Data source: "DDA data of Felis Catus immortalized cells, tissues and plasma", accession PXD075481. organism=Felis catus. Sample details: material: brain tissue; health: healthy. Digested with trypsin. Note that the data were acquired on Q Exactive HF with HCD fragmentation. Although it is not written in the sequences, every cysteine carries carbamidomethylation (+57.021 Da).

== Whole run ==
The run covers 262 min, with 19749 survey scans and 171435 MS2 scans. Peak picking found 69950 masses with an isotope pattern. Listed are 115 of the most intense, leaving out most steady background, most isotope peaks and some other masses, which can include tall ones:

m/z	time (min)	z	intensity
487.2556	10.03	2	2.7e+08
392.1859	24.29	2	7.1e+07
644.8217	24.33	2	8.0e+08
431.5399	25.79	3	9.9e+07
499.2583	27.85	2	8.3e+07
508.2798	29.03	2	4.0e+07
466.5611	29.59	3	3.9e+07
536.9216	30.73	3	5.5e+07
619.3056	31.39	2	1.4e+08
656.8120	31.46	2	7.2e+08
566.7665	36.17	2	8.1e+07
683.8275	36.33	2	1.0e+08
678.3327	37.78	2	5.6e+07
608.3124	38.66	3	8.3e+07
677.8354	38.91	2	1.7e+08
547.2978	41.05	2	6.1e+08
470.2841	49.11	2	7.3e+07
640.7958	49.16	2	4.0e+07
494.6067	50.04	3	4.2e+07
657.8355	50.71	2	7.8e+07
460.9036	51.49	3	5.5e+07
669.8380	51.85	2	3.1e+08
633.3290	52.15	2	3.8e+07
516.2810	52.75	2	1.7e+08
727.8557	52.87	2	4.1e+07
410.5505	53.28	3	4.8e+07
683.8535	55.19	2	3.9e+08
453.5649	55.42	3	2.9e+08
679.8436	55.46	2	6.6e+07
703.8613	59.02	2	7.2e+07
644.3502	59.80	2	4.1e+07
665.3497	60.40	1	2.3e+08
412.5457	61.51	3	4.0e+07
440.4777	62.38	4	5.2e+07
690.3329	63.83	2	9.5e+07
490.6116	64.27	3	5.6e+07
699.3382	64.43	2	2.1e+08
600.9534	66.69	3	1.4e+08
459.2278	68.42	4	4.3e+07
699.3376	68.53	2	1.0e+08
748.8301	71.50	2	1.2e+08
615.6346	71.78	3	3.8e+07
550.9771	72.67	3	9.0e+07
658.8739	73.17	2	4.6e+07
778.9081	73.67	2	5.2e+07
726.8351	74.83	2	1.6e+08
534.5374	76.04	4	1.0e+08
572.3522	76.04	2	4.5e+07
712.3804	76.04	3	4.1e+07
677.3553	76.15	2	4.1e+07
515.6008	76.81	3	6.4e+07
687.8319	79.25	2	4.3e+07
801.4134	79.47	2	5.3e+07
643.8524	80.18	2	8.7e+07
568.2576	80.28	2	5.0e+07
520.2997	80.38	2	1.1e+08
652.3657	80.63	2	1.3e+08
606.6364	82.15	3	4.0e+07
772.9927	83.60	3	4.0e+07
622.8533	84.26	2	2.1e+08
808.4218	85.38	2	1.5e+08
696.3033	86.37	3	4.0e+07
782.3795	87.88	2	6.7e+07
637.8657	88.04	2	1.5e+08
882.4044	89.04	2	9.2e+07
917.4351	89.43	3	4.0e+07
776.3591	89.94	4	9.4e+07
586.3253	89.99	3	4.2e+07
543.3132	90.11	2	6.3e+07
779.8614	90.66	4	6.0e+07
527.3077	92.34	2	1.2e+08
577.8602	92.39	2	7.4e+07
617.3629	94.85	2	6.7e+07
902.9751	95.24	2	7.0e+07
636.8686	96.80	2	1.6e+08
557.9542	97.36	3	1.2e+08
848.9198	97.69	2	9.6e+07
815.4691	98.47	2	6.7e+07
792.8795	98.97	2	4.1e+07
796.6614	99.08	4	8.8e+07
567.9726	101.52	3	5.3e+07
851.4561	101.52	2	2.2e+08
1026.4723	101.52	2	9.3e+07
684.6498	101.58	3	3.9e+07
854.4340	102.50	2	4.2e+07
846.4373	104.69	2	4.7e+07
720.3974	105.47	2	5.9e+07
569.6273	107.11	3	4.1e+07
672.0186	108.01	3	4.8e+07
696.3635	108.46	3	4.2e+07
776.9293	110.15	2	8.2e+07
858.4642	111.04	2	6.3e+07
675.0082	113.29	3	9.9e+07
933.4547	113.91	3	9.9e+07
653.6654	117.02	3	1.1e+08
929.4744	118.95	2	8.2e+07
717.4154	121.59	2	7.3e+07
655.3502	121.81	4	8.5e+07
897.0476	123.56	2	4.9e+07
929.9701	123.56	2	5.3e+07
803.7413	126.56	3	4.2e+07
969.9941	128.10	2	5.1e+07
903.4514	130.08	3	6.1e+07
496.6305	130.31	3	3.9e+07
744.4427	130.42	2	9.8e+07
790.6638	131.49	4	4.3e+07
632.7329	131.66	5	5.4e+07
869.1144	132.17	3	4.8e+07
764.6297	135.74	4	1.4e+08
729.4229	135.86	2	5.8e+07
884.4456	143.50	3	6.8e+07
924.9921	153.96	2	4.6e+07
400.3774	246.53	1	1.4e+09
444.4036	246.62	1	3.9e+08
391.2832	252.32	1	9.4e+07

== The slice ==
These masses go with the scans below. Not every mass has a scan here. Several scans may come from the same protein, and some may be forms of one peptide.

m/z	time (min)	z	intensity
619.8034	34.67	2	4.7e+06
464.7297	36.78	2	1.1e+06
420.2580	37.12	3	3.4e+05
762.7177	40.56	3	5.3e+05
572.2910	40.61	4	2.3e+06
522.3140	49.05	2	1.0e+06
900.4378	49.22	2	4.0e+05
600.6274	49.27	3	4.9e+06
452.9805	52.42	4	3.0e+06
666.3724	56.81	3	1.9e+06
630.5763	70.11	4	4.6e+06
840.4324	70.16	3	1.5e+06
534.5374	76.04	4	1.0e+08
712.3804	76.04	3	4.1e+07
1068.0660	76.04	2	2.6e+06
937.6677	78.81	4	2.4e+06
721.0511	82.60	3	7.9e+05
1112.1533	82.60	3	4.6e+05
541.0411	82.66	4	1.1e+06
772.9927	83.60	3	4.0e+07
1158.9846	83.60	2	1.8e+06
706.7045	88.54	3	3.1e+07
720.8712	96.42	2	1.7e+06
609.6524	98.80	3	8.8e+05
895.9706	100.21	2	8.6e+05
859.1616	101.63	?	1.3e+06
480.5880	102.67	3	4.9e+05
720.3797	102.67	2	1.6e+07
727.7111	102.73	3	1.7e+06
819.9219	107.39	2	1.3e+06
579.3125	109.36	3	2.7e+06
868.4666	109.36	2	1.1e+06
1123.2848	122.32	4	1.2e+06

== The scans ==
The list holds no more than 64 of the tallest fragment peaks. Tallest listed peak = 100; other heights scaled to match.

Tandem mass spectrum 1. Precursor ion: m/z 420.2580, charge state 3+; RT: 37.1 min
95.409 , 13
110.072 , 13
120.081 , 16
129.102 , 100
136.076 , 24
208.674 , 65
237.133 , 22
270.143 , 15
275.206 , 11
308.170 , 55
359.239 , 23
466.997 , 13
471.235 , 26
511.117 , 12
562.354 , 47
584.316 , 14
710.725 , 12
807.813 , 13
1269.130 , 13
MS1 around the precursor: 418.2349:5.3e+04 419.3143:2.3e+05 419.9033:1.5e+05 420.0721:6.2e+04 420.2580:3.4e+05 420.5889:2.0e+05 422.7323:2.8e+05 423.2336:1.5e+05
Proposed peptide: VHAYIISSLKK
Confidence in the match: confident
From: EH domain containing 3 (EHD3, A0ABI7WSP7)
Fragment matches: {"imm(H)": 110.072, "y1-H2O": 129.102, "imm(Y)": 136.076, "b2": 237.133, "y2": 275.206, "b3": 308.170, "b4": 471.235, "y5": 562.354, "b5": 584.316}

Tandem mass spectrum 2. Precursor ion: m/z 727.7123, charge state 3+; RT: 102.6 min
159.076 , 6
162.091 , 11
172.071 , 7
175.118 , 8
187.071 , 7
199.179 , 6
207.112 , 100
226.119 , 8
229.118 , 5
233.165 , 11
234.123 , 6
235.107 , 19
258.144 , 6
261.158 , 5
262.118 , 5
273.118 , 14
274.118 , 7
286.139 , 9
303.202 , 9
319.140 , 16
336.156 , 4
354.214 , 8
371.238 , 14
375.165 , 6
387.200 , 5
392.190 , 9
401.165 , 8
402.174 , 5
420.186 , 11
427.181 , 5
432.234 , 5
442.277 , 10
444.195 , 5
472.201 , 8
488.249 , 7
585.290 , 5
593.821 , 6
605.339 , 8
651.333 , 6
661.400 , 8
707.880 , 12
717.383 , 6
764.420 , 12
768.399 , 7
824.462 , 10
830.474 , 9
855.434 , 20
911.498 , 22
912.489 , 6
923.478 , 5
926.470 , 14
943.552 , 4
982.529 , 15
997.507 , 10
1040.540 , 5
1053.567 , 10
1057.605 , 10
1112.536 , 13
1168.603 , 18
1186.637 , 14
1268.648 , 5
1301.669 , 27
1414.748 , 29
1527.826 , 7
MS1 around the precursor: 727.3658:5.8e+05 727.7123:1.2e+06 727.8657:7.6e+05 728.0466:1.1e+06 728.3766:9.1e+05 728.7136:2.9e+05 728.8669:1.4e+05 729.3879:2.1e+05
Proposed peptide: SFTGNFIIDENILREEGVK
Confidence in the match: confident
From: Hydroxysteroid dehydrogenase-like protein 2 (HSDL2, A0ABI7WWQ2)
Fragment matches: {"int. TG": 159.076, "int. GN": 172.071, "int. EG": 187.071, "a2": 207.112, "int. ID": 229.118, "int. FI-CO": 233.165, "int. NF-CO": 234.123, "b2": 235.107, "int. FI": 261.158, "int. NF": 262.118, "int. TGN": 273.118, "int. EGV": 286.139, "y3": 303.202, "int. GNF": 319.140, "b3": 336.156, "b4-H2O": 375.165, "int. FTGN": 420.186, "int. IDEN": 472.201, "y10^2": 593.821, "y11^2": 651.333, "y12^2": 707.880, "y6": 717.383, "y13^2": 764.420, "y7": 830.474, "y16^2": 923.478, "y8": 943.552, "y9": 1057.605, "y10": 1186.637, "y11": 1301.669, "y12": 1414.748, "y13": 1527.826}

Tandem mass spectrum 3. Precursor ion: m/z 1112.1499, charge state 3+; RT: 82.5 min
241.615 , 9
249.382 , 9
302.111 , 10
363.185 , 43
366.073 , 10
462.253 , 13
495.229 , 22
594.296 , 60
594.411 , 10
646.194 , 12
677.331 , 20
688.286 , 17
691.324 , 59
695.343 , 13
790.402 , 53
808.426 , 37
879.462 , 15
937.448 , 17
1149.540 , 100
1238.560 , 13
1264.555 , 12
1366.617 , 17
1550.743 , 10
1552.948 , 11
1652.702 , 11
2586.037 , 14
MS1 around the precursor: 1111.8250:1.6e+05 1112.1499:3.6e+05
Proposed peptide: ASAGHAVTIAQDDGGADDWETDPDFVNDVSEK at M+2
Confidence in the match: possible
Competing matches: ASAGHAVTIAQ[Deamidated]DDGGADDWETDPDFVNDVSEK at M+1 [unlikely]
Deamidation and a 13C precursor both add about 1 Da.
From: SH3 domain-containing protein (CTTN, A0ABI8AHT1)
Fragment matches (best match): {"int. DW": 302.111, "y3": 363.185, "y4": 462.253, "b6": 495.229, "b7": 594.296, "b8-H2O": 677.331, "int. PDFVND": 688.286, "y6": 691.324, "b8": 695.343, "b9": 808.426, "b10": 879.462, "y10": 1149.540, "y11": 1264.555, "b18": 1652.702}

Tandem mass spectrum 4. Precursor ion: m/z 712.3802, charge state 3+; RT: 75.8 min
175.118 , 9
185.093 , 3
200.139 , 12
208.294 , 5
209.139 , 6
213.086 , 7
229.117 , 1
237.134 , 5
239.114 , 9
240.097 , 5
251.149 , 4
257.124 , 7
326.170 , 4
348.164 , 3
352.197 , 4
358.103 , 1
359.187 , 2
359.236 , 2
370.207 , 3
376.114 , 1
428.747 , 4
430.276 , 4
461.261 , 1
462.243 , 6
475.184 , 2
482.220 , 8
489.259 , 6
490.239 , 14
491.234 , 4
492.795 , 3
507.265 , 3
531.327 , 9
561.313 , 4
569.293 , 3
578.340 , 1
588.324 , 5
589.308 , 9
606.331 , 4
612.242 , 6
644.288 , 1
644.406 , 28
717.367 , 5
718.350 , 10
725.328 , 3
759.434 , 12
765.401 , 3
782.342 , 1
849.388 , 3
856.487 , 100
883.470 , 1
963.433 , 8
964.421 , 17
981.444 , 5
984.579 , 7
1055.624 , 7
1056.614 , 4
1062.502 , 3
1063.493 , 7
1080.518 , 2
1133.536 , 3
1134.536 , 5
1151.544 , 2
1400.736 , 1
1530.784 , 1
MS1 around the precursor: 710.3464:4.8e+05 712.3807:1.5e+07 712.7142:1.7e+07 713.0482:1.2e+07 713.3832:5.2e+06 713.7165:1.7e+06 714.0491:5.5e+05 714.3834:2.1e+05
Proposed peptide: QQIHVEMDVAKPDLTAALR
Confidence in the match: confident
From: Glial fibrillary acidic protein (GFAP, A0ABI7WV05)
Fragment matches: {"y1": 175.118, "int. PD-CO": 185.093, "int. AK": 200.139, "int. HV-CO": 209.139, "int. PD": 213.086, "int. VE": 229.117, "int. HV": 237.134, "b2-H2O": 239.114, "b2-NH3": 240.097, "int. IH": 251.149, "b2": 257.124, "int. PDL": 326.170, "b3-H2O": 352.197, "int. EMD-H2O": 358.103, "b6-H2O^2": 359.187, "y3": 359.236, "b3": 370.207, "int. EMD": 376.114, "y8^2": 428.747, "y4": 430.276, "int. VEMD": 475.184, "b8-H2O^2": 482.220, "b4-H2O": 489.259, "b4-NH3": 490.239, "y9^2": 492.795, "b4": 507.265, "y5": 531.327, "int. PDLTAA": 569.293, "a5": 578.340, "b5-H2O": 588.324, "b5-NH3": 589.308, "b5": 606.331, "y6": 644.406, "b6-H2O": 717.367, "b6-NH3": 718.350, "y7": 759.434, "y14^2": 765.401, "b7-NH3": 849.388, "y8": 856.487, "y16^2": 883.470, "b8-H2O": 963.433, "b8-NH3": 964.421, "b8": 981.444, "y9": 984.579, "y10": 1055.624, "b9-H2O": 1062.502, "b9-NH3": 1063.493, "b9": 1080.518, "b10-H2O": 1133.536, "b10-NH3": 1134.536, "b10": 1151.544, "y13": 1400.736}

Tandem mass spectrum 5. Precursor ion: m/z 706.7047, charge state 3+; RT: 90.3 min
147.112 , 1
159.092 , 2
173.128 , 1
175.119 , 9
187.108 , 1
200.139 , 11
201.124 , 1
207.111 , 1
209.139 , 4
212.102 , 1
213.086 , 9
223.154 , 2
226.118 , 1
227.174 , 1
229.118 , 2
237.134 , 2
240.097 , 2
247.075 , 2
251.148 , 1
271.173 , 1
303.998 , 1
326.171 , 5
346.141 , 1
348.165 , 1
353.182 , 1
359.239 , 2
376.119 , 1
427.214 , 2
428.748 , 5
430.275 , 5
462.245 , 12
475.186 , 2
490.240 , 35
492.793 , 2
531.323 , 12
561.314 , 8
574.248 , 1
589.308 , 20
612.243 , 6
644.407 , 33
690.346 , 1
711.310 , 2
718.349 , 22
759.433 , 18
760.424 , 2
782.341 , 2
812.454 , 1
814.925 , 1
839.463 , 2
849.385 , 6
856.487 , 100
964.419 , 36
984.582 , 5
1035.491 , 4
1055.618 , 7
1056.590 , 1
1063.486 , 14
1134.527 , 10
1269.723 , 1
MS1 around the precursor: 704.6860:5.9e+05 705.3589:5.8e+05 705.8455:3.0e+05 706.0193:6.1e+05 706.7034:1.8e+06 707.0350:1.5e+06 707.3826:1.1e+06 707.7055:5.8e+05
Relative to scan 4, the neutral mass is about 17.03 Da lighter. Shared peaks include scan 4's y5, y6, y7, y8, y8^2, y9, y9^2 and y10. Shifted by that mass: scan 4's b2 to 240.097, b3 to 353.182, b4 to 490.240, b5 to 589.308, b8 to 964.419.
Proposed peptide: [Gln->pyro-Glu]-QQIHVEMDVAKPDLTAALR
Confidence in the match: confident
From: Glial fibrillary acidic protein (GFAP, A0ABI7WV05)
Fragment matches: {"y1": 175.119, "int. AK": 200.139, "int. VE-CO": 201.124, "int. HV-CO": 209.139, "a2": 212.102, "int. PD": 213.086, "int. IH-CO": 223.154, "int. VE": 229.118, "int. HV": 237.134, "b2": 240.097, "int. MD": 247.075, "int. IH": 251.148, "y2-NH3": 271.173, "int. PDL": 326.171, "int. MDV": 346.141, "b3": 353.182, "y3": 359.239, "int. EMD": 376.119, "int. PDLT": 427.214, "y8^2": 428.748, "y4": 430.275, "a4": 462.245, "int. VEMD": 475.186, "b4": 490.240, "y9^2": 492.793, "y5": 531.323, "a5": 561.314, "b5": 589.308, "y6": 644.407, "b6": 718.349, "y7": 759.433, "y8-NH3": 839.463, "b7": 849.385, "y8": 856.487, "b8": 964.419, "y9": 984.582, "a9": 1035.491, "y10": 1055.618, "b9": 1063.486, "b10": 1134.527, "y12": 1269.723}

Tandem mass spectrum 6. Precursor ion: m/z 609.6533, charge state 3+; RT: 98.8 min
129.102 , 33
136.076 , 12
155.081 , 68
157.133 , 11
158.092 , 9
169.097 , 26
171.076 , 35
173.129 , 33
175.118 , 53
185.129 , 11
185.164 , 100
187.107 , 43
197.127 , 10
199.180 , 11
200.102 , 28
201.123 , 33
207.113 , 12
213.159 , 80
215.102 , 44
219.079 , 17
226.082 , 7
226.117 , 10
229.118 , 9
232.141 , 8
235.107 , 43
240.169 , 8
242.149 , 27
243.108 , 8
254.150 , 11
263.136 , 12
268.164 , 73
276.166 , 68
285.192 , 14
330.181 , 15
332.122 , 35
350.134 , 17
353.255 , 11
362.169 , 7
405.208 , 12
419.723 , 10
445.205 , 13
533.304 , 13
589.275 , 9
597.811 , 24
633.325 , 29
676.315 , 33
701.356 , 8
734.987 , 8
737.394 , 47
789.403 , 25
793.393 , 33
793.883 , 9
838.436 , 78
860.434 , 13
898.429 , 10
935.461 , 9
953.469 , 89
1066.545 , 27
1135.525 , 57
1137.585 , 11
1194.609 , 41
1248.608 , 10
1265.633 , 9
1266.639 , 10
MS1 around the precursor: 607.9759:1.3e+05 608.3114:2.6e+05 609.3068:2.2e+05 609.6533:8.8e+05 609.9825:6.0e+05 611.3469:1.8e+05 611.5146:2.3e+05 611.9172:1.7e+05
Proposed peptide: VDFSLAGALN[Deamidated]TGFKETR
Confidence in the match: confident
From: Glial fibrillary acidic protein (GFAP, A0ABI7WV05)
Fragment matches: {"y1-NH3": 158.092, "y1": 175.118, "a2": 187.107, "int. AGA": 200.102, "b2": 215.102, "int. LAG": 242.149, "y2": 276.166, "int. DFS-H2O": 332.122, "int. DFS": 350.134, "b3": 362.169, "y3": 405.208, "y7^2": 419.723, "y4": 533.304, "y11^2": 597.811, "b6": 633.325, "y6": 737.394, "y7": 838.436, "y8-H2O": 935.461, "y8": 953.469, "y9": 1066.545, "y10": 1137.585, "y11": 1194.609, "y12-NH3": 1248.608, "y12": 1265.633, "y12 isotope": 1266.639}

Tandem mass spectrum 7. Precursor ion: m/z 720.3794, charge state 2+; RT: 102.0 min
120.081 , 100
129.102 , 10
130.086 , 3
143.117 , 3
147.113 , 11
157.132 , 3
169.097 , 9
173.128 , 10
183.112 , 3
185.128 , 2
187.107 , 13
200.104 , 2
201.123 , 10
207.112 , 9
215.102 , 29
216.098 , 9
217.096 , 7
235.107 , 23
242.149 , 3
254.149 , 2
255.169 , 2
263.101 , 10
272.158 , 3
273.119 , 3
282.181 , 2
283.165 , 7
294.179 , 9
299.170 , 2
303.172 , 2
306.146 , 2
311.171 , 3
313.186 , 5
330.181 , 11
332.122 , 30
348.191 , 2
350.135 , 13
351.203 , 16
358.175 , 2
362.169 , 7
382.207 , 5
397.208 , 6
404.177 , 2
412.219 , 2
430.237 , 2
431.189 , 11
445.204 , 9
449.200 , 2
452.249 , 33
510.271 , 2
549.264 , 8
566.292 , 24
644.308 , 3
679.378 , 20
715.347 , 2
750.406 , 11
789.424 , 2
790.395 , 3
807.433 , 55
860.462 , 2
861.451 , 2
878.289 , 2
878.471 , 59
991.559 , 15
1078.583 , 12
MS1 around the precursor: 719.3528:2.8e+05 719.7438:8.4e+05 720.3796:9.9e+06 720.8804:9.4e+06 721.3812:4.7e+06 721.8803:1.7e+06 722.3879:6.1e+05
Compared with scan 6, the neutral mass is about 387.19 Da lighter. The peaks in common include scan 6's b2 and b3. Moved by the same mass: scan 6's y10 to 750.406 (y7 here), y11 to 807.433 (y8 here).
Proposed peptide: VDFSLAGALNTGFK
Confidence in the match: confident
From: Glial fibrillary acidic protein (GFAP, A0ABI7WV05)
Fragment matches: {"imm(F)": 120.081, "y1-H2O": 129.102, "y1-NH3": 130.086, "y1": 147.113, "int. LA-CO": 157.132, "int. SL-CO": 173.128, "int. SL-H2O": 183.112, "int. LA": 185.128, "a2": 187.107, "int. AGA": 200.104, "int. SL": 201.123, "int. FS-CO": 207.112, "b2": 215.102, "int. NT": 216.098, "int. FS-H2O": 217.096, "int. FS": 235.107, "int. LAG": 242.149, "int. SLA-H2O": 254.149, "int. DF": 263.101, "int. SLA": 272.158, "int. NTG": 273.119, "y2": 294.179, "int. ALN": 299.170, "int. TGF": 306.146, "int. LAGA": 313.186, "int. FSL-H2O": 330.181, "int. DFS-H2O": 332.122, "int. FSL": 348.191, "int. DFS": 350.135, "y3": 351.203, "b3": 362.169, "b4-H2O": 431.189, "b4": 449.200, "y4": 452.249, "y5-NH3": 549.264, "y5": 566.292, "y6": 679.378, "y7": 750.406, "y8-H2O": 789.424, "y8-NH3": 790.395, "y8": 807.433, "y9-H2O": 860.462, "y9-NH3": 861.451, "y9": 878.471, "y10": 991.559, "y11": 1078.583}

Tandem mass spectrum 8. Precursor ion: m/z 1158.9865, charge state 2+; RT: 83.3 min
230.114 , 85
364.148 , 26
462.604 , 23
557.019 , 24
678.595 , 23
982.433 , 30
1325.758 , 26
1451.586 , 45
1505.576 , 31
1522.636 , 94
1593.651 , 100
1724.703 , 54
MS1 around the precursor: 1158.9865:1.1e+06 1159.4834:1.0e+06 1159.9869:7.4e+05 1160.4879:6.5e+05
Proposed peptide: TQYEAMAASNMHEAEEWYR
Confidence in the match: probable
From: Glial fibrillary acidic protein (GFAP, A0ABI7WV05)
Fragment matches: {"b2": 230.114, "int. YEA": 364.148, "y7": 982.433, "y11": 1451.586, "y12": 1522.636, "y13": 1593.651, "y14": 1724.703}

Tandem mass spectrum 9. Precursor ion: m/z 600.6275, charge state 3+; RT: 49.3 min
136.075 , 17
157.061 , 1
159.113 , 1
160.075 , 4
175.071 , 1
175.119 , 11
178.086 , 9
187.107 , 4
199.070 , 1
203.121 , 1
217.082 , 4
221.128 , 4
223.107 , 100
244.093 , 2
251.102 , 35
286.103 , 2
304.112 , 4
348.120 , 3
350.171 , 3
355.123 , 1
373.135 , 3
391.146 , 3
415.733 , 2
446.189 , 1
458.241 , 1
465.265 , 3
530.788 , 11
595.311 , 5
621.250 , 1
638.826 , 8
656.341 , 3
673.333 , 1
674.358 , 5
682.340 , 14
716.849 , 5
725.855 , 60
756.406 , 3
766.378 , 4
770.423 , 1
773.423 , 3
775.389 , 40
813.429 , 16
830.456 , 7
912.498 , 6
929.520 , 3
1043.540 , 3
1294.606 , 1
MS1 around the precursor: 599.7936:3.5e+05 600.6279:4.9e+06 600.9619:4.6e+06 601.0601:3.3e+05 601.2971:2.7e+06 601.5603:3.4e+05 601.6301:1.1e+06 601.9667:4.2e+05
Proposed peptide: SYVSSSEMVGGGLASGRR
Confidence in the match: confident
From: Glial fibrillary acidic protein (GFAP, A0ABI7WV05)
Fragment matches: {"imm(Y)": 136.075, "int. SS-H2O": 157.061, "int. VS-CO": 159.113, "int. SS": 175.071, "y1": 175.119, "int. VS": 187.107, "int. SE-H2O": 199.070, "int. SE": 217.082, "a2": 223.107, "b2": 251.102, "int. SSE-H2O": 286.103, "int. SSE": 304.112, "int. SEM": 348.120, "b3": 350.171, "int. SSSE": 391.146, "y9^2": 415.733, "y4-NH3": 458.241, "y10^2": 465.265, "y11^2": 530.788, "y12^2": 595.311, "y13^2": 638.826, "y14-H2O^2": 673.333, "y14^2": 682.340, "y15-H2O^2": 716.849, "y15^2": 725.855, "y8-NH3": 756.406, "y16-H2O^2": 766.378, "y16^2": 775.389, "y9-NH3": 813.429, "y9": 830.456, "y10-NH3": 912.498, "y10": 929.520, "y11-NH3": 1043.540}

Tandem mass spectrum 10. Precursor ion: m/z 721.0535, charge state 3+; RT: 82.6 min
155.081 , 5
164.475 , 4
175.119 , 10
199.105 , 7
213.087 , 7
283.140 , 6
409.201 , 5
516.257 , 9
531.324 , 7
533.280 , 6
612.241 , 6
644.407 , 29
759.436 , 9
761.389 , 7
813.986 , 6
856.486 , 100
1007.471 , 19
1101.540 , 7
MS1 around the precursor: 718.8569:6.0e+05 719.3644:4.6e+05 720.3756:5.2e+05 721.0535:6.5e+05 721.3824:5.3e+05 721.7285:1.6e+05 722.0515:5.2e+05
Compared with scan 4, this peptide measures about 26.02 Da heavier. Shared peaks include that scan's y1, y5, y6, y7 and y8. Shifted by that mass: that scan's b2 to 283.140, b4 to 533.280, b8 to 1007.471.
Proposed peptide: [Delta:H(2)C(2)]-QQIHVEMDVAKPDLTAALR
Confidence in the match: probable
From: Glial fibrillary acidic protein (GFAP, A0ABI7WV05)
Fragment matches: {"b1": 155.081, "y1": 175.119, "int. PD": 213.087, "b2": 283.140, "b4-NH3": 516.257, "y5": 531.324, "b4": 533.280, "y6": 644.407, "y7": 759.436, "b6": 761.389, "y8": 856.486, "b8": 1007.471}

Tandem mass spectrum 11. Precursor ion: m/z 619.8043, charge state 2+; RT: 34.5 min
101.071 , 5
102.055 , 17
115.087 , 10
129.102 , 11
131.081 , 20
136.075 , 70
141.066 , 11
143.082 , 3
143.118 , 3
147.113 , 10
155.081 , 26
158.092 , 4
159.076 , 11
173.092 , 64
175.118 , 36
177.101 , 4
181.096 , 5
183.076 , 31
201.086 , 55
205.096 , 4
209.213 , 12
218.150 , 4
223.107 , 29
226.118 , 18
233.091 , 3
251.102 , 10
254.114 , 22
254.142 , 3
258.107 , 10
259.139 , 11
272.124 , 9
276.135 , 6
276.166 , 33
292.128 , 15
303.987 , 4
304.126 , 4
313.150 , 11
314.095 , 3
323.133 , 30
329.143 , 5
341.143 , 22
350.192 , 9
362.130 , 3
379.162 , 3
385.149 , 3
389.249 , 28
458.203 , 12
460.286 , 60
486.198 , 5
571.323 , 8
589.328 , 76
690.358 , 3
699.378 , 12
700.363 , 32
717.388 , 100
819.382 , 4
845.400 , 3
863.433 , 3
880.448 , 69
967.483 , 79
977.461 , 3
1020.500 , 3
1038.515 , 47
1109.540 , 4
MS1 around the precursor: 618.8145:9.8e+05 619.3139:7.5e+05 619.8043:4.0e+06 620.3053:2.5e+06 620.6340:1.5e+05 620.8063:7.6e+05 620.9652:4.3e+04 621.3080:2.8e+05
Proposed peptide: EAASYQEALTR
Confidence in the match: confident
From: Glial fibrillary acidic protein (GFAP, A0ABI7WV05)
Fragment matches: {"imm(Q)": 101.071, "a1": 102.055, "int. AA-CO": 115.087, "int. AS-CO": 131.081, "imm(Y)": 136.075, "int. AS-H2O": 141.066, "int. AA": 143.082, "y1-NH3": 158.092, "int. AS": 159.076, "a2": 173.092, "y1": 175.118, "b2-H2O": 183.076, "b2": 201.086, "int. SY-CO": 223.107, "int. SY-H2O": 233.091, "int. SY": 251.102, "b3-H2O": 254.114, "int. QE": 258.107, "y2-NH3": 259.139, "b3": 272.124, "y2": 276.166, "int. YQ": 292.128, "int. QEA": 329.143, "b4-H2O": 341.143, "y6-H2O^2": 350.192, "int. SYQ": 379.162, "y3": 389.249, "y4": 460.286, "y5-H2O": 571.323, "y5": 589.328, "y6-H2O": 699.378, "y6-NH3": 700.363, "y6": 717.388, "y7": 880.448, "y8": 967.483, "y9-H2O": 1020.500, "y9": 1038.515}

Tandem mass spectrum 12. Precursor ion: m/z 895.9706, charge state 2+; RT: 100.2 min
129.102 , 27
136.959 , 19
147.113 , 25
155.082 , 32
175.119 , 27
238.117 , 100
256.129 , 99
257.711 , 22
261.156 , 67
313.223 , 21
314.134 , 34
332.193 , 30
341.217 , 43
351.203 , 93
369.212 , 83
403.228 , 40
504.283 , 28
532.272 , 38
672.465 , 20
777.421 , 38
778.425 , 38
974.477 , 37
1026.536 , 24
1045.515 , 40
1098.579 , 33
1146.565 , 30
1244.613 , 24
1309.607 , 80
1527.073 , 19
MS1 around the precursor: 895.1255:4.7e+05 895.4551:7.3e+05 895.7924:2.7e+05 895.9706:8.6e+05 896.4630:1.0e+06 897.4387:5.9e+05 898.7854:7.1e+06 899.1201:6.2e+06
Proposed peptide: LPGTIYTAAEEIEAAGGK
Confidence in the match: confident
From: Hydroxysteroid dehydrogenase-like protein 2 (HSDL2, A0ABI7WWQ2)
Fragment matches: {"y1-H2O": 129.102, "y1": 147.113, "int. PG": 155.082, "int. PGT-H2O": 238.117, "int. PGT": 256.129, "y3": 261.156, "y4": 332.193, "a4": 341.217, "b4-H2O": 351.203, "b4": 369.212, "y5": 403.228, "y6": 532.272, "y10": 974.477, "y11": 1045.515, "b11": 1146.565}

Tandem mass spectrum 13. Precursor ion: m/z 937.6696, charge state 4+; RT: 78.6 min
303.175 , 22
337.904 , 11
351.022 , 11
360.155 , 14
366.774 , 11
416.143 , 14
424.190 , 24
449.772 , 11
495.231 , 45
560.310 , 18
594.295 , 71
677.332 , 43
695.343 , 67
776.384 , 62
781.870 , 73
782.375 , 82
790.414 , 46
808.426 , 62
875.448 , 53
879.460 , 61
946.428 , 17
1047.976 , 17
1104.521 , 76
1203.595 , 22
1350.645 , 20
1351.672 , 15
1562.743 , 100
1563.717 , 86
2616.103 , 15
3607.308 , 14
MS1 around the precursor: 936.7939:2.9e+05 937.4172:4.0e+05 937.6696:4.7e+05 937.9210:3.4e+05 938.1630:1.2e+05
Proposed peptide: ASAGHAVTIAQDDGGADDWETDPDFVNDVSEKEQR at M+2
Confidence in the match: probable
From: SH3 domain-containing protein (CTTN, A0ABI8AHT1)
Fragment matches: {"y2": 303.175, "int. PDF": 360.155, "b5": 424.190, "b6": 495.231, "y4": 560.310, "b7": 594.295, "b8-H2O": 677.332, "b8": 695.343, "y6": 776.384, "y13^2": 781.870, "y13^2 isotope": 782.375, "b9-H2O": 790.414, "b9": 808.426, "y7": 875.448, "b10": 879.460, "y9": 1104.521, "y10": 1203.595, "y11": 1350.645, "y13": 1562.743}

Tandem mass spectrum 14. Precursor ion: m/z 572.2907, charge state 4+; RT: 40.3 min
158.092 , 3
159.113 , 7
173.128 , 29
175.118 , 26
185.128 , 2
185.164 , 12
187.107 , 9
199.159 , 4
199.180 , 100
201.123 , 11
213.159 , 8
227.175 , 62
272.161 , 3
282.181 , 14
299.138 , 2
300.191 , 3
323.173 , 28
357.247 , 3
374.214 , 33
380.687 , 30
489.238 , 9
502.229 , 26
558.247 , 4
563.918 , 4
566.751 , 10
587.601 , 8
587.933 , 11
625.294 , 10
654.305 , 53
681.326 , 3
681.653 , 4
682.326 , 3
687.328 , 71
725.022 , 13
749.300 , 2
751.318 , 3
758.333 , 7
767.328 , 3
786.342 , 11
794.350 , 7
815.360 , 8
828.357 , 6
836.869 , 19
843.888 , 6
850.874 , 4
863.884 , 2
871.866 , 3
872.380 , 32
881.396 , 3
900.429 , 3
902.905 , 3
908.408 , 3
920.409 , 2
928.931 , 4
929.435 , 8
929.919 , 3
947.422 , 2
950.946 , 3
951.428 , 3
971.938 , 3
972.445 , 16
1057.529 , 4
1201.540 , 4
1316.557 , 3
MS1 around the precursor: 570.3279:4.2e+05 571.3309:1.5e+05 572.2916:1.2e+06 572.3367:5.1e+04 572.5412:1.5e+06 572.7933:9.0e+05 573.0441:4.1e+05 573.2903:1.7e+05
Proposed peptide: ILVSLATGNREEGGEDRDQAR
Confidence in the match: confident
From: Annexin (ANXA6, A0ABI7Y8N5)
Fragment matches: {"y1-NH3": 158.092, "int. VS-CO": 159.113, "int. SL-CO": 173.128, "y1": 175.118, "int. LA": 185.128, "int. LV-CO": 185.164, "int. VS": 187.107, "a2": 199.180, "int. SL": 201.123, "int. LV": 213.159, "b2": 227.175, "int. SLA": 272.161, "int. LVS-H2O": 282.181, "int. LVS": 300.191, "y5^2": 323.173, "y3": 374.214, "y6^2": 380.687, "y4": 489.238, "y9^2": 502.229, "y15^3": 563.918, "y10^2": 566.751, "y16^3": 587.601, "y16^3 isotope": 587.933, "y17^3": 625.294, "y18^3": 654.305, "y19^3": 687.328, "y20^3": 725.022, "y14-NH3^2": 786.342, "y15-NH3^2": 836.869, "y7-NH3": 872.380, "y17-NH3^2": 928.931, "y18-NH3^2": 972.445}

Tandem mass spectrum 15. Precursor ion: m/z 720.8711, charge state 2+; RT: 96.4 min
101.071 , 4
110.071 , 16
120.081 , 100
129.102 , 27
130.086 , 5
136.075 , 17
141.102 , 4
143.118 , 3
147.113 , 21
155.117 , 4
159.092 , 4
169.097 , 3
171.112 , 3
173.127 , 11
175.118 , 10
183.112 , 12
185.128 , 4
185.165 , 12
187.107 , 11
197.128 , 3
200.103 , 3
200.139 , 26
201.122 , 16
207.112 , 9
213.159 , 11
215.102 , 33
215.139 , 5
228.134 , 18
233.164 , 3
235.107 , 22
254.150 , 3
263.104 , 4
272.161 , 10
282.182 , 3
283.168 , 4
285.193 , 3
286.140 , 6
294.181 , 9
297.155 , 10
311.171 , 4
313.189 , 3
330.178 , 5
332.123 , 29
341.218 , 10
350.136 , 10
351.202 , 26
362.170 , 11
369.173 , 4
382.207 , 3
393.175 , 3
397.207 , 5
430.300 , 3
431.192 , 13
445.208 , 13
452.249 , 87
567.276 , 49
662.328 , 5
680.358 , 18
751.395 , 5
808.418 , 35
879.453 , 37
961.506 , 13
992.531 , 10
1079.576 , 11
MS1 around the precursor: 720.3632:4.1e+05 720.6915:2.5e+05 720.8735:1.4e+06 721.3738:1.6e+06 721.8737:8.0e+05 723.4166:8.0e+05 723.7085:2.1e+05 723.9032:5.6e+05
Relative to scan 7, the neutral mass is about 0.98 Da heavier. Recurring here: scan 7's b2, b3, y1, y2, y3 and y4. Moved by the same mass: that scan's y5 to 567.276, y6 to 680.358, y7 to 751.395, y8 to 808.418, y9 to 879.453.
Proposed peptide: VDFSLAGALN[Deamidated]TGFK
Confidence in the match: confident
From: Glial fibrillary acidic protein (GFAP, A0ABI7WV05)
Fragment matches: {"imm(F)": 120.081, "y1-H2O": 129.102, "y1-NH3": 130.086, "y1": 147.113, "int. SL-CO": 173.127, "int. SL-H2O": 183.112, "int. LA": 185.128, "a2": 187.107, "int. AGA": 200.103, "int. SL": 201.122, "int. FS-CO": 207.112, "b2": 215.102, "int. FS": 235.107, "int. SLA-H2O": 254.150, "int. DF": 263.104, "int. SLA": 272.161, "y2": 294.181, "int. LAGA": 313.189, "int. DFS-H2O": 332.123, "int. DFS": 350.136, "y3": 351.202, "b3": 362.170, "b4-H2O": 431.192, "y4": 452.249, "y5": 567.276, "y13-H2O^2": 662.328, "y6": 680.358, "y7": 751.395, "y8": 808.418, "y9": 879.453, "y10": 992.531, "y11": 1079.576}

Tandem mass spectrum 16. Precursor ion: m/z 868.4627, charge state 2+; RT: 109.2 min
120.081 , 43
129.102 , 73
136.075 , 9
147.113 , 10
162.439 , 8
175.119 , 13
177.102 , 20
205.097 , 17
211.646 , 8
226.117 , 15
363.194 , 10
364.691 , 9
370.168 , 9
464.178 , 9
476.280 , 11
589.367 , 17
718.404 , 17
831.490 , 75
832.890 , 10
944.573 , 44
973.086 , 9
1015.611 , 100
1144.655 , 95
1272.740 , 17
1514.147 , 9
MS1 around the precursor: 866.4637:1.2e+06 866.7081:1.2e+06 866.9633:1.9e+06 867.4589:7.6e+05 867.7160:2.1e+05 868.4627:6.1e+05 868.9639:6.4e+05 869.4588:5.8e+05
Proposed peptide: GFGSDKEAILELITSR
Confidence in the match: confident
From: Annexin (ANXA6, A0ABI7Y8N5)
Fragment matches: {"imm(F)": 120.081, "y1": 175.119, "a2": 177.102, "b2": 205.097, "y3": 363.194, "b5": 464.178, "y4": 476.280, "y5": 589.367, "y6": 718.404, "y7": 831.490, "y8": 944.573, "y9": 1015.611, "y10": 1144.655, "y11": 1272.740}

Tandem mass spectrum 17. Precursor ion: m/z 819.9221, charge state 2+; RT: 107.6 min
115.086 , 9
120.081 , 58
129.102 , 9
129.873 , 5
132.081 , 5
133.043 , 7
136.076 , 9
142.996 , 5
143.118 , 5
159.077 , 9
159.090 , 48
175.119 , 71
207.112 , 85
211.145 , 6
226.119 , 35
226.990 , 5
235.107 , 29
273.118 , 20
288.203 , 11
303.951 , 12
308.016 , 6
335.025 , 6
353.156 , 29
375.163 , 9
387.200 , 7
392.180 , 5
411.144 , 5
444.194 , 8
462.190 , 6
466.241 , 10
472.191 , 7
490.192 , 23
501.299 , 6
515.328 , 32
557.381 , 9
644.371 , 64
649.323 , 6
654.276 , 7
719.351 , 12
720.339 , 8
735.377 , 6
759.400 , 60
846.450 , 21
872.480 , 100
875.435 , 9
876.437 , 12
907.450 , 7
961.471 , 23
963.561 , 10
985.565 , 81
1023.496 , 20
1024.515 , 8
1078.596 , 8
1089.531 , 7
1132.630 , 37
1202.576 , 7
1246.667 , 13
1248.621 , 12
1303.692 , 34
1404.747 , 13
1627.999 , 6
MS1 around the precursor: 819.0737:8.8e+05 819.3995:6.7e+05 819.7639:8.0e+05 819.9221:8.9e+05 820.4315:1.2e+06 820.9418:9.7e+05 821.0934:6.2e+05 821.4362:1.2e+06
Against scan 2, this peptide measures about 542.29 Da lighter. The peaks in common include scan 2's b2. Shifted by that mass: that scan's y9 to 515.328 (y4 here), y11 to 759.400 (y6 here), y12 to 872.480 (y7 here).
Proposed peptide: SFTGNFIIDENILR
Confidence in the match: confident
From: Hydroxysteroid dehydrogenase-like protein 2 (HSDL2, A0ABI7WWQ2)
Fragment matches: {"imm(F)": 120.081, "int. TG": 159.077, "y1": 175.119, "a2": 207.112, "b2": 235.107, "int. TGN": 273.118, "y2": 288.203, "b4-H2O": 375.163, "b5-NH3": 490.192, "y4": 515.328, "y5": 644.371, "y6": 759.400, "y7": 872.480, "y8": 985.565, "y9": 1132.630, "y10": 1246.667, "y11": 1303.692, "y12": 1404.747}

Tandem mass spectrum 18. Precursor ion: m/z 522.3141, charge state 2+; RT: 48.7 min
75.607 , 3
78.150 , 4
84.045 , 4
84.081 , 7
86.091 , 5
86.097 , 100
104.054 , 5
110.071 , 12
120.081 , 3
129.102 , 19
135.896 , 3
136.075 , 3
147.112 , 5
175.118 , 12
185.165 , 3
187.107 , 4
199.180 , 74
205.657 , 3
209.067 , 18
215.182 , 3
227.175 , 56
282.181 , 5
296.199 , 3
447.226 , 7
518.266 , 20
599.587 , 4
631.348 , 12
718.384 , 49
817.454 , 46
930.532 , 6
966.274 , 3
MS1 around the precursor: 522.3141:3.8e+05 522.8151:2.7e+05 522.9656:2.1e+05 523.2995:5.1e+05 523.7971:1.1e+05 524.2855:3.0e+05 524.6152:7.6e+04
Proposed peptide: ILVSLATGNR
Confidence in the match: confident
From: Annexin (ANXA6, A0ABI7Y8N5)
Fragment matches: {"imm(L/I)": 86.097, "y1": 175.118, "int. VS": 187.107, "a2": 199.180, "b2": 227.175, "y4": 447.226, "y5": 518.266, "y6": 631.348, "y7": 718.384, "y8": 817.454, "y9": 930.532}

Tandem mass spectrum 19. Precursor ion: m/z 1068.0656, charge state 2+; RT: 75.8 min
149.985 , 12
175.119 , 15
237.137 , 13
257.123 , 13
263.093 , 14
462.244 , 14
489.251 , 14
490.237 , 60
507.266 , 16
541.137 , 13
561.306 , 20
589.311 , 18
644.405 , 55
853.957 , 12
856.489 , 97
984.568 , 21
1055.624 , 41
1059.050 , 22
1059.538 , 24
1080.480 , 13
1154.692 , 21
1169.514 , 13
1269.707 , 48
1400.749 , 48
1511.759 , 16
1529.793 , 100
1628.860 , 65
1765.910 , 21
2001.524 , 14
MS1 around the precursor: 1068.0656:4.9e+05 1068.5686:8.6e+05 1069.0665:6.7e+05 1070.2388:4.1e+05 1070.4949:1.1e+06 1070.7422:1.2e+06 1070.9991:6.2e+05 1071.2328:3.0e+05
The same neutral mass as scan 4, at another charge and at about the same time. Shared peaks include that scan's b2, b4, y1, y6, y8, y9, y10 and y13.
Proposed peptide: QQIHVEMDVAKPDLTAALR
Confidence in the match: confident
From: Glial fibrillary acidic protein (GFAP, A0ABI7WV05)
Fragment matches: {"y1": 175.119, "b2": 257.123, "b4-H2O": 489.251, "b4-NH3": 490.237, "b4": 507.266, "b5-NH3": 589.311, "y6": 644.405, "y8": 856.489, "y9": 984.568, "y10": 1055.624, "precursor-H2O^2": 1059.050, "precursor-NH3^2": 1059.538, "y11": 1154.692, "y12": 1269.707, "y13": 1400.749, "y14-H2O": 1511.759, "y14": 1529.793, "y15": 1628.860, "y16": 1765.910}

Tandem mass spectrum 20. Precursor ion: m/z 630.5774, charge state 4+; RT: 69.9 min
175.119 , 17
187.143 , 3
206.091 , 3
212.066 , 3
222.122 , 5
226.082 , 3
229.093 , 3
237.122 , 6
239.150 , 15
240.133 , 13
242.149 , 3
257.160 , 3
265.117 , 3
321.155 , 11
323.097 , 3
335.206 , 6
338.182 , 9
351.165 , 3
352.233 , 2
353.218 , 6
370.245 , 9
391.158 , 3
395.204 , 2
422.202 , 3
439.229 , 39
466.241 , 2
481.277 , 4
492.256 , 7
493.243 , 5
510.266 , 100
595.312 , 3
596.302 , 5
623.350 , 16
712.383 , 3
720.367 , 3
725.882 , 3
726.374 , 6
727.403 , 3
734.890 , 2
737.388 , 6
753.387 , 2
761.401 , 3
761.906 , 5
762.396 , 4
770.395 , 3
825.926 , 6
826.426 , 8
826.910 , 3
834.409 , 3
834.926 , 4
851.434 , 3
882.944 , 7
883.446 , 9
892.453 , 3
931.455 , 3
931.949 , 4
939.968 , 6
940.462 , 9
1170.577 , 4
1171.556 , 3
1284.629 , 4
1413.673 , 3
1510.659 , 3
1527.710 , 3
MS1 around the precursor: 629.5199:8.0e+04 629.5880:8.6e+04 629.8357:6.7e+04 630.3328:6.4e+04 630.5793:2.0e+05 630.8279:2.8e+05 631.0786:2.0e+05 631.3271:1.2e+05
Proposed peptide: QKLQDETNLRLEAENNLATYR
Confidence in the match: confident
From: Glial fibrillary acidic protein (GFAP, A0ABI7WV05)
Fragment matches: {"y1": 175.119, "int. NN": 229.093, "int. TY-CO": 237.122, "b2-H2O": 239.150, "b2-NH3": 240.133, "int. LQ": 242.149, "b2": 257.160, "int. TY": 265.117, "y2-NH3": 321.155, "y2": 338.182, "b3-H2O": 352.233, "b3-NH3": 353.218, "b3": 370.245, "y3-NH3": 422.202, "y3": 439.229, "b4-NH3": 481.277, "y4-H2O": 492.256, "y4-NH3": 493.243, "y4": 510.266, "b5-NH3": 596.302, "y5": 623.350, "y6-NH3": 720.367, "b12-H2O^2": 725.882, "b12-NH3^2": 726.374, "b12^2": 734.890, "y6": 737.388, "b13-H2O^2": 761.401, "b13-H2O^2 isotope": 761.906, "b14-H2O^2": 825.926, "b14-H2O^2 isotope": 826.426, "y7-NH3": 834.409, "b14^2": 834.926, "y7": 851.434, "b15-H2O^2": 882.944, "b15-NH3^2": 883.446, "b16-H2O^2": 939.968, "b16-NH3^2": 940.462}

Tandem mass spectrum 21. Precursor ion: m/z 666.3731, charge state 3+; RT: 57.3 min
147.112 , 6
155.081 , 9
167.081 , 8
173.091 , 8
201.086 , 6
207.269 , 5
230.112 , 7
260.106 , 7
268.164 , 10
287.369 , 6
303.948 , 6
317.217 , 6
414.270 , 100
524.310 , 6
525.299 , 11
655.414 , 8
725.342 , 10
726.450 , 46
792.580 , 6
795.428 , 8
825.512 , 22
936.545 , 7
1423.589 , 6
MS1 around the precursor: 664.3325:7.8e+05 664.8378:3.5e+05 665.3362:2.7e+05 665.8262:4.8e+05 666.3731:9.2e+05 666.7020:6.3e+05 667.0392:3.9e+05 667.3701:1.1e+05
Proposed peptide: EALEKGDVTTQVALQPGLK
Confidence in the match: probable
From: Superoxide dismutase (SOD2, A0ABI7Z3P6)
Fragment matches: {"y1": 147.112, "int. PG": 155.081, "a2": 173.091, "b2": 201.086, "int. TQ": 230.112, "int. PGL": 268.164, "y3": 317.217, "y4": 414.270, "y5-NH3": 525.299, "y6": 655.414, "b7-H2O": 725.342, "y7": 726.450, "y8": 825.512, "y9-NH3": 936.545}

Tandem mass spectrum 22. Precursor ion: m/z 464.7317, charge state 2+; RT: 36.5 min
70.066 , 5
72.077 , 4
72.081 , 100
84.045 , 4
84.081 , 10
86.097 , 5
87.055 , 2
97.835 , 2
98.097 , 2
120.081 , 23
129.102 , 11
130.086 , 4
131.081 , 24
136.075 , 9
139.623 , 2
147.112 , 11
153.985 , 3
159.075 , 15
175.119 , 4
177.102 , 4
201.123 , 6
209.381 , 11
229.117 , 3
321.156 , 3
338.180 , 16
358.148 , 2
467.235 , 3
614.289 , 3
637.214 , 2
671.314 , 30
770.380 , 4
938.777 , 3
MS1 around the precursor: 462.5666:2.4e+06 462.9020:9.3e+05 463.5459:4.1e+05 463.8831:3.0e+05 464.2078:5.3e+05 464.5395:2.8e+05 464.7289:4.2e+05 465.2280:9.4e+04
Proposed peptide: SAVGFEYR
Confidence in the match: confident
From: SH3 domain-containing protein (CTTN, A0ABI8AHT1)
Fragment matches: {"imm(V)": 72.081, "imm(E-H2O)": 84.045, "imm(F)": 120.081, "a2": 131.081, "imm(Y)": 136.075, "b2": 159.075, "y1": 175.119, "y2-NH3": 321.156, "y2": 338.180, "y4": 614.289, "y5": 671.314, "y6": 770.380}

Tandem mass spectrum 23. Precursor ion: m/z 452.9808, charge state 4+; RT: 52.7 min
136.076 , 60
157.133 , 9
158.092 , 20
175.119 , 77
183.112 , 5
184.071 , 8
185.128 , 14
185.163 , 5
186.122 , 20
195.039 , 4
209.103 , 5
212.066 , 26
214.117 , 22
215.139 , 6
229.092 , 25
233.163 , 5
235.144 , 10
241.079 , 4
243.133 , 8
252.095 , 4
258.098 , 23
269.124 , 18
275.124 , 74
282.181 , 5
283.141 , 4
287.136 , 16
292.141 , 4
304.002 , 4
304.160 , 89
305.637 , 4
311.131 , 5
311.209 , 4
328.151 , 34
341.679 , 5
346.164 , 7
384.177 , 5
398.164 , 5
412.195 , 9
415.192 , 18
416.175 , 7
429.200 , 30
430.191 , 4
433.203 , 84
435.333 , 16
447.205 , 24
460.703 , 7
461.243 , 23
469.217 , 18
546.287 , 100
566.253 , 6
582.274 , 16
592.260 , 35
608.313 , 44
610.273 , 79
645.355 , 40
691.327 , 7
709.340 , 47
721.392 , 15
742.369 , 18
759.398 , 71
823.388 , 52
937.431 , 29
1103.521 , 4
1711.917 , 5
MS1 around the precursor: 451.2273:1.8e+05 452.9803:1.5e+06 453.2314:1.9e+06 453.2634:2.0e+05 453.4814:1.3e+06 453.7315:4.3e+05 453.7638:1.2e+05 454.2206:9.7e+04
Proposed peptide: HHATYVNNLNVLEER
Confidence in the match: confident
From: Superoxide dismutase (SOD2, A0ABI7Z3P6)
Fragment matches: {"imm(Y)": 136.076, "y1-NH3": 158.092, "y1": 175.119, "int. VN-CO": 186.122, "int. HA": 209.103, "int. VN": 214.117, "int. LE-CO": 215.139, "int. NN": 229.092, "int. LE": 243.133, "b2": 275.124, "y2-NH3": 287.136, "y2": 304.160, "b5^2": 305.637, "b3-H2O": 328.151, "b3": 346.164, "b7^2": 412.195, "y3-H2O": 415.192, "y3-NH3": 416.175, "b4-H2O": 429.200, "y3": 433.203, "b4": 447.205, "b8-NH3^2": 460.703, "b8^2": 469.217, "y4": 546.287, "a5": 582.274, "b5-H2O": 592.260, "b5": 610.273, "y5": 645.355, "b6-H2O": 691.327, "b6": 709.340, "y6-NH3": 742.369, "y6": 759.398, "b7": 823.388, "b8": 937.431}

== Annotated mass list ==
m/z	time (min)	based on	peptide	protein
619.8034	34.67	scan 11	EAASYQEALTR	GFAP
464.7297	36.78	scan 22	SAVGFEYR	CTTN
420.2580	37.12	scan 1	VHAYIISSLKK	EHD3
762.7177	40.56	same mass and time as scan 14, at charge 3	ILVSLATGNREEGGEDRDQAR	ANXA6
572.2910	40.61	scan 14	ILVSLATGNREEGGEDRDQAR	ANXA6
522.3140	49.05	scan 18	ILVSLATGNR	ANXA6
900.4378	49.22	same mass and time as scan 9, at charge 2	SYVSSSEMVGGGLASGRR	GFAP
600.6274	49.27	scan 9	SYVSSSEMVGGGLASGRR	GFAP
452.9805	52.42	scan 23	HHATYVNNLNVLEER	SOD2
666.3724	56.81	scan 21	EALEKGDVTTQVALQPGLK	SOD2
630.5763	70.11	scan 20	QKLQDETNLRLEAENNLATYR	GFAP
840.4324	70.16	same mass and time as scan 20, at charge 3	QKLQDETNLRLEAENNLATYR	GFAP
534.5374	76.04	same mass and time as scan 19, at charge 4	QQIHVEMDVAKPDLTAALR	GFAP
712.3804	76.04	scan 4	QQIHVEMDVAKPDLTAALR	GFAP
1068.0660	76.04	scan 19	QQIHVEMDVAKPDLTAALR	GFAP
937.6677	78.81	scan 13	ASAGHAVTIAQDDGGADDWETDPDFVNDVSEKEQR at M+2	CTTN
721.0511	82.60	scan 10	[Delta:H(2)C(2)]-QQIHVEMDVAKPDLTAALR	GFAP
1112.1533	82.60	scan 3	ASAGHAVTIAQDDGGADDWETDPDFVNDVSEK at M+2 (uncertain)	CTTN
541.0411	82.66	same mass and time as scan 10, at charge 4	[Delta:H(2)C(2)]-QQIHVEMDVAKPDLTAALR	GFAP
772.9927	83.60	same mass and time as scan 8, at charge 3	TQYEAMAASNMHEAEEWYR	GFAP
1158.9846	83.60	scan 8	TQYEAMAASNMHEAEEWYR	GFAP
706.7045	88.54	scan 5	[Gln->pyro-Glu]-QQIHVEMDVAKPDLTAALR	GFAP
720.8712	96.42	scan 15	VDFSLAGALN[Deamidated]TGFK	GFAP
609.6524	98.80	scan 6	VDFSLAGALN[Deamidated]TGFKETR	GFAP
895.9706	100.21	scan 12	LPGTIYTAAEEIEAAGGK	HSDL2
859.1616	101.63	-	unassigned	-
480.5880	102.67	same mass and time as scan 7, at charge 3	VDFSLAGALNTGFK	GFAP
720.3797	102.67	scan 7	VDFSLAGALNTGFK	GFAP
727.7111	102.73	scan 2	SFTGNFIIDENILREEGVK	HSDL2
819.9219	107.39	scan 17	SFTGNFIIDENILR	HSDL2
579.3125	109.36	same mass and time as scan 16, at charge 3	GFGSDKEAILELITSR	ANXA6
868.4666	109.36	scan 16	GFGSDKEAILELITSR	ANXA6
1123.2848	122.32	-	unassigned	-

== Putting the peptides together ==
- Scans 2, 12 and 17: 3 peptides of Hydroxysteroid dehydrogenase-like protein 2 (HSDL2, A0ABI7WWQ2). These scans cover residues 52-69 and 239-257 of its 420 residues.
- Scans 3, 13 and 22: 3 peptides of SH3 domain-containing protein (CTTN, A0ABI8AHT1). These scans cover residues 87-121 and 292-299 of its 585 residues.
- Scans 4, 5, 6, 7, 8, 9, 10, 11, 15, 19 and 20: 7 peptides of Glial fibrillary acidic protein (GFAP, A0ABI7WV05). These scans cover residues 13-30, 50-66, 153-173, 218-236, 240-258 and 320-330 of its 472 residues.
- Scans 14, 16 and 18: 3 peptides of Annexin (ANXA6, A0ABI7Y8N5). These scans cover residues 102-117 and 567-587 of its 734 residues.
- Scans 21 and 23: 2 peptides of Superoxide dismutase (SOD2, A0ABI7Z3P6). These scans cover residues 54-68 and 71-89 of its 230 residues.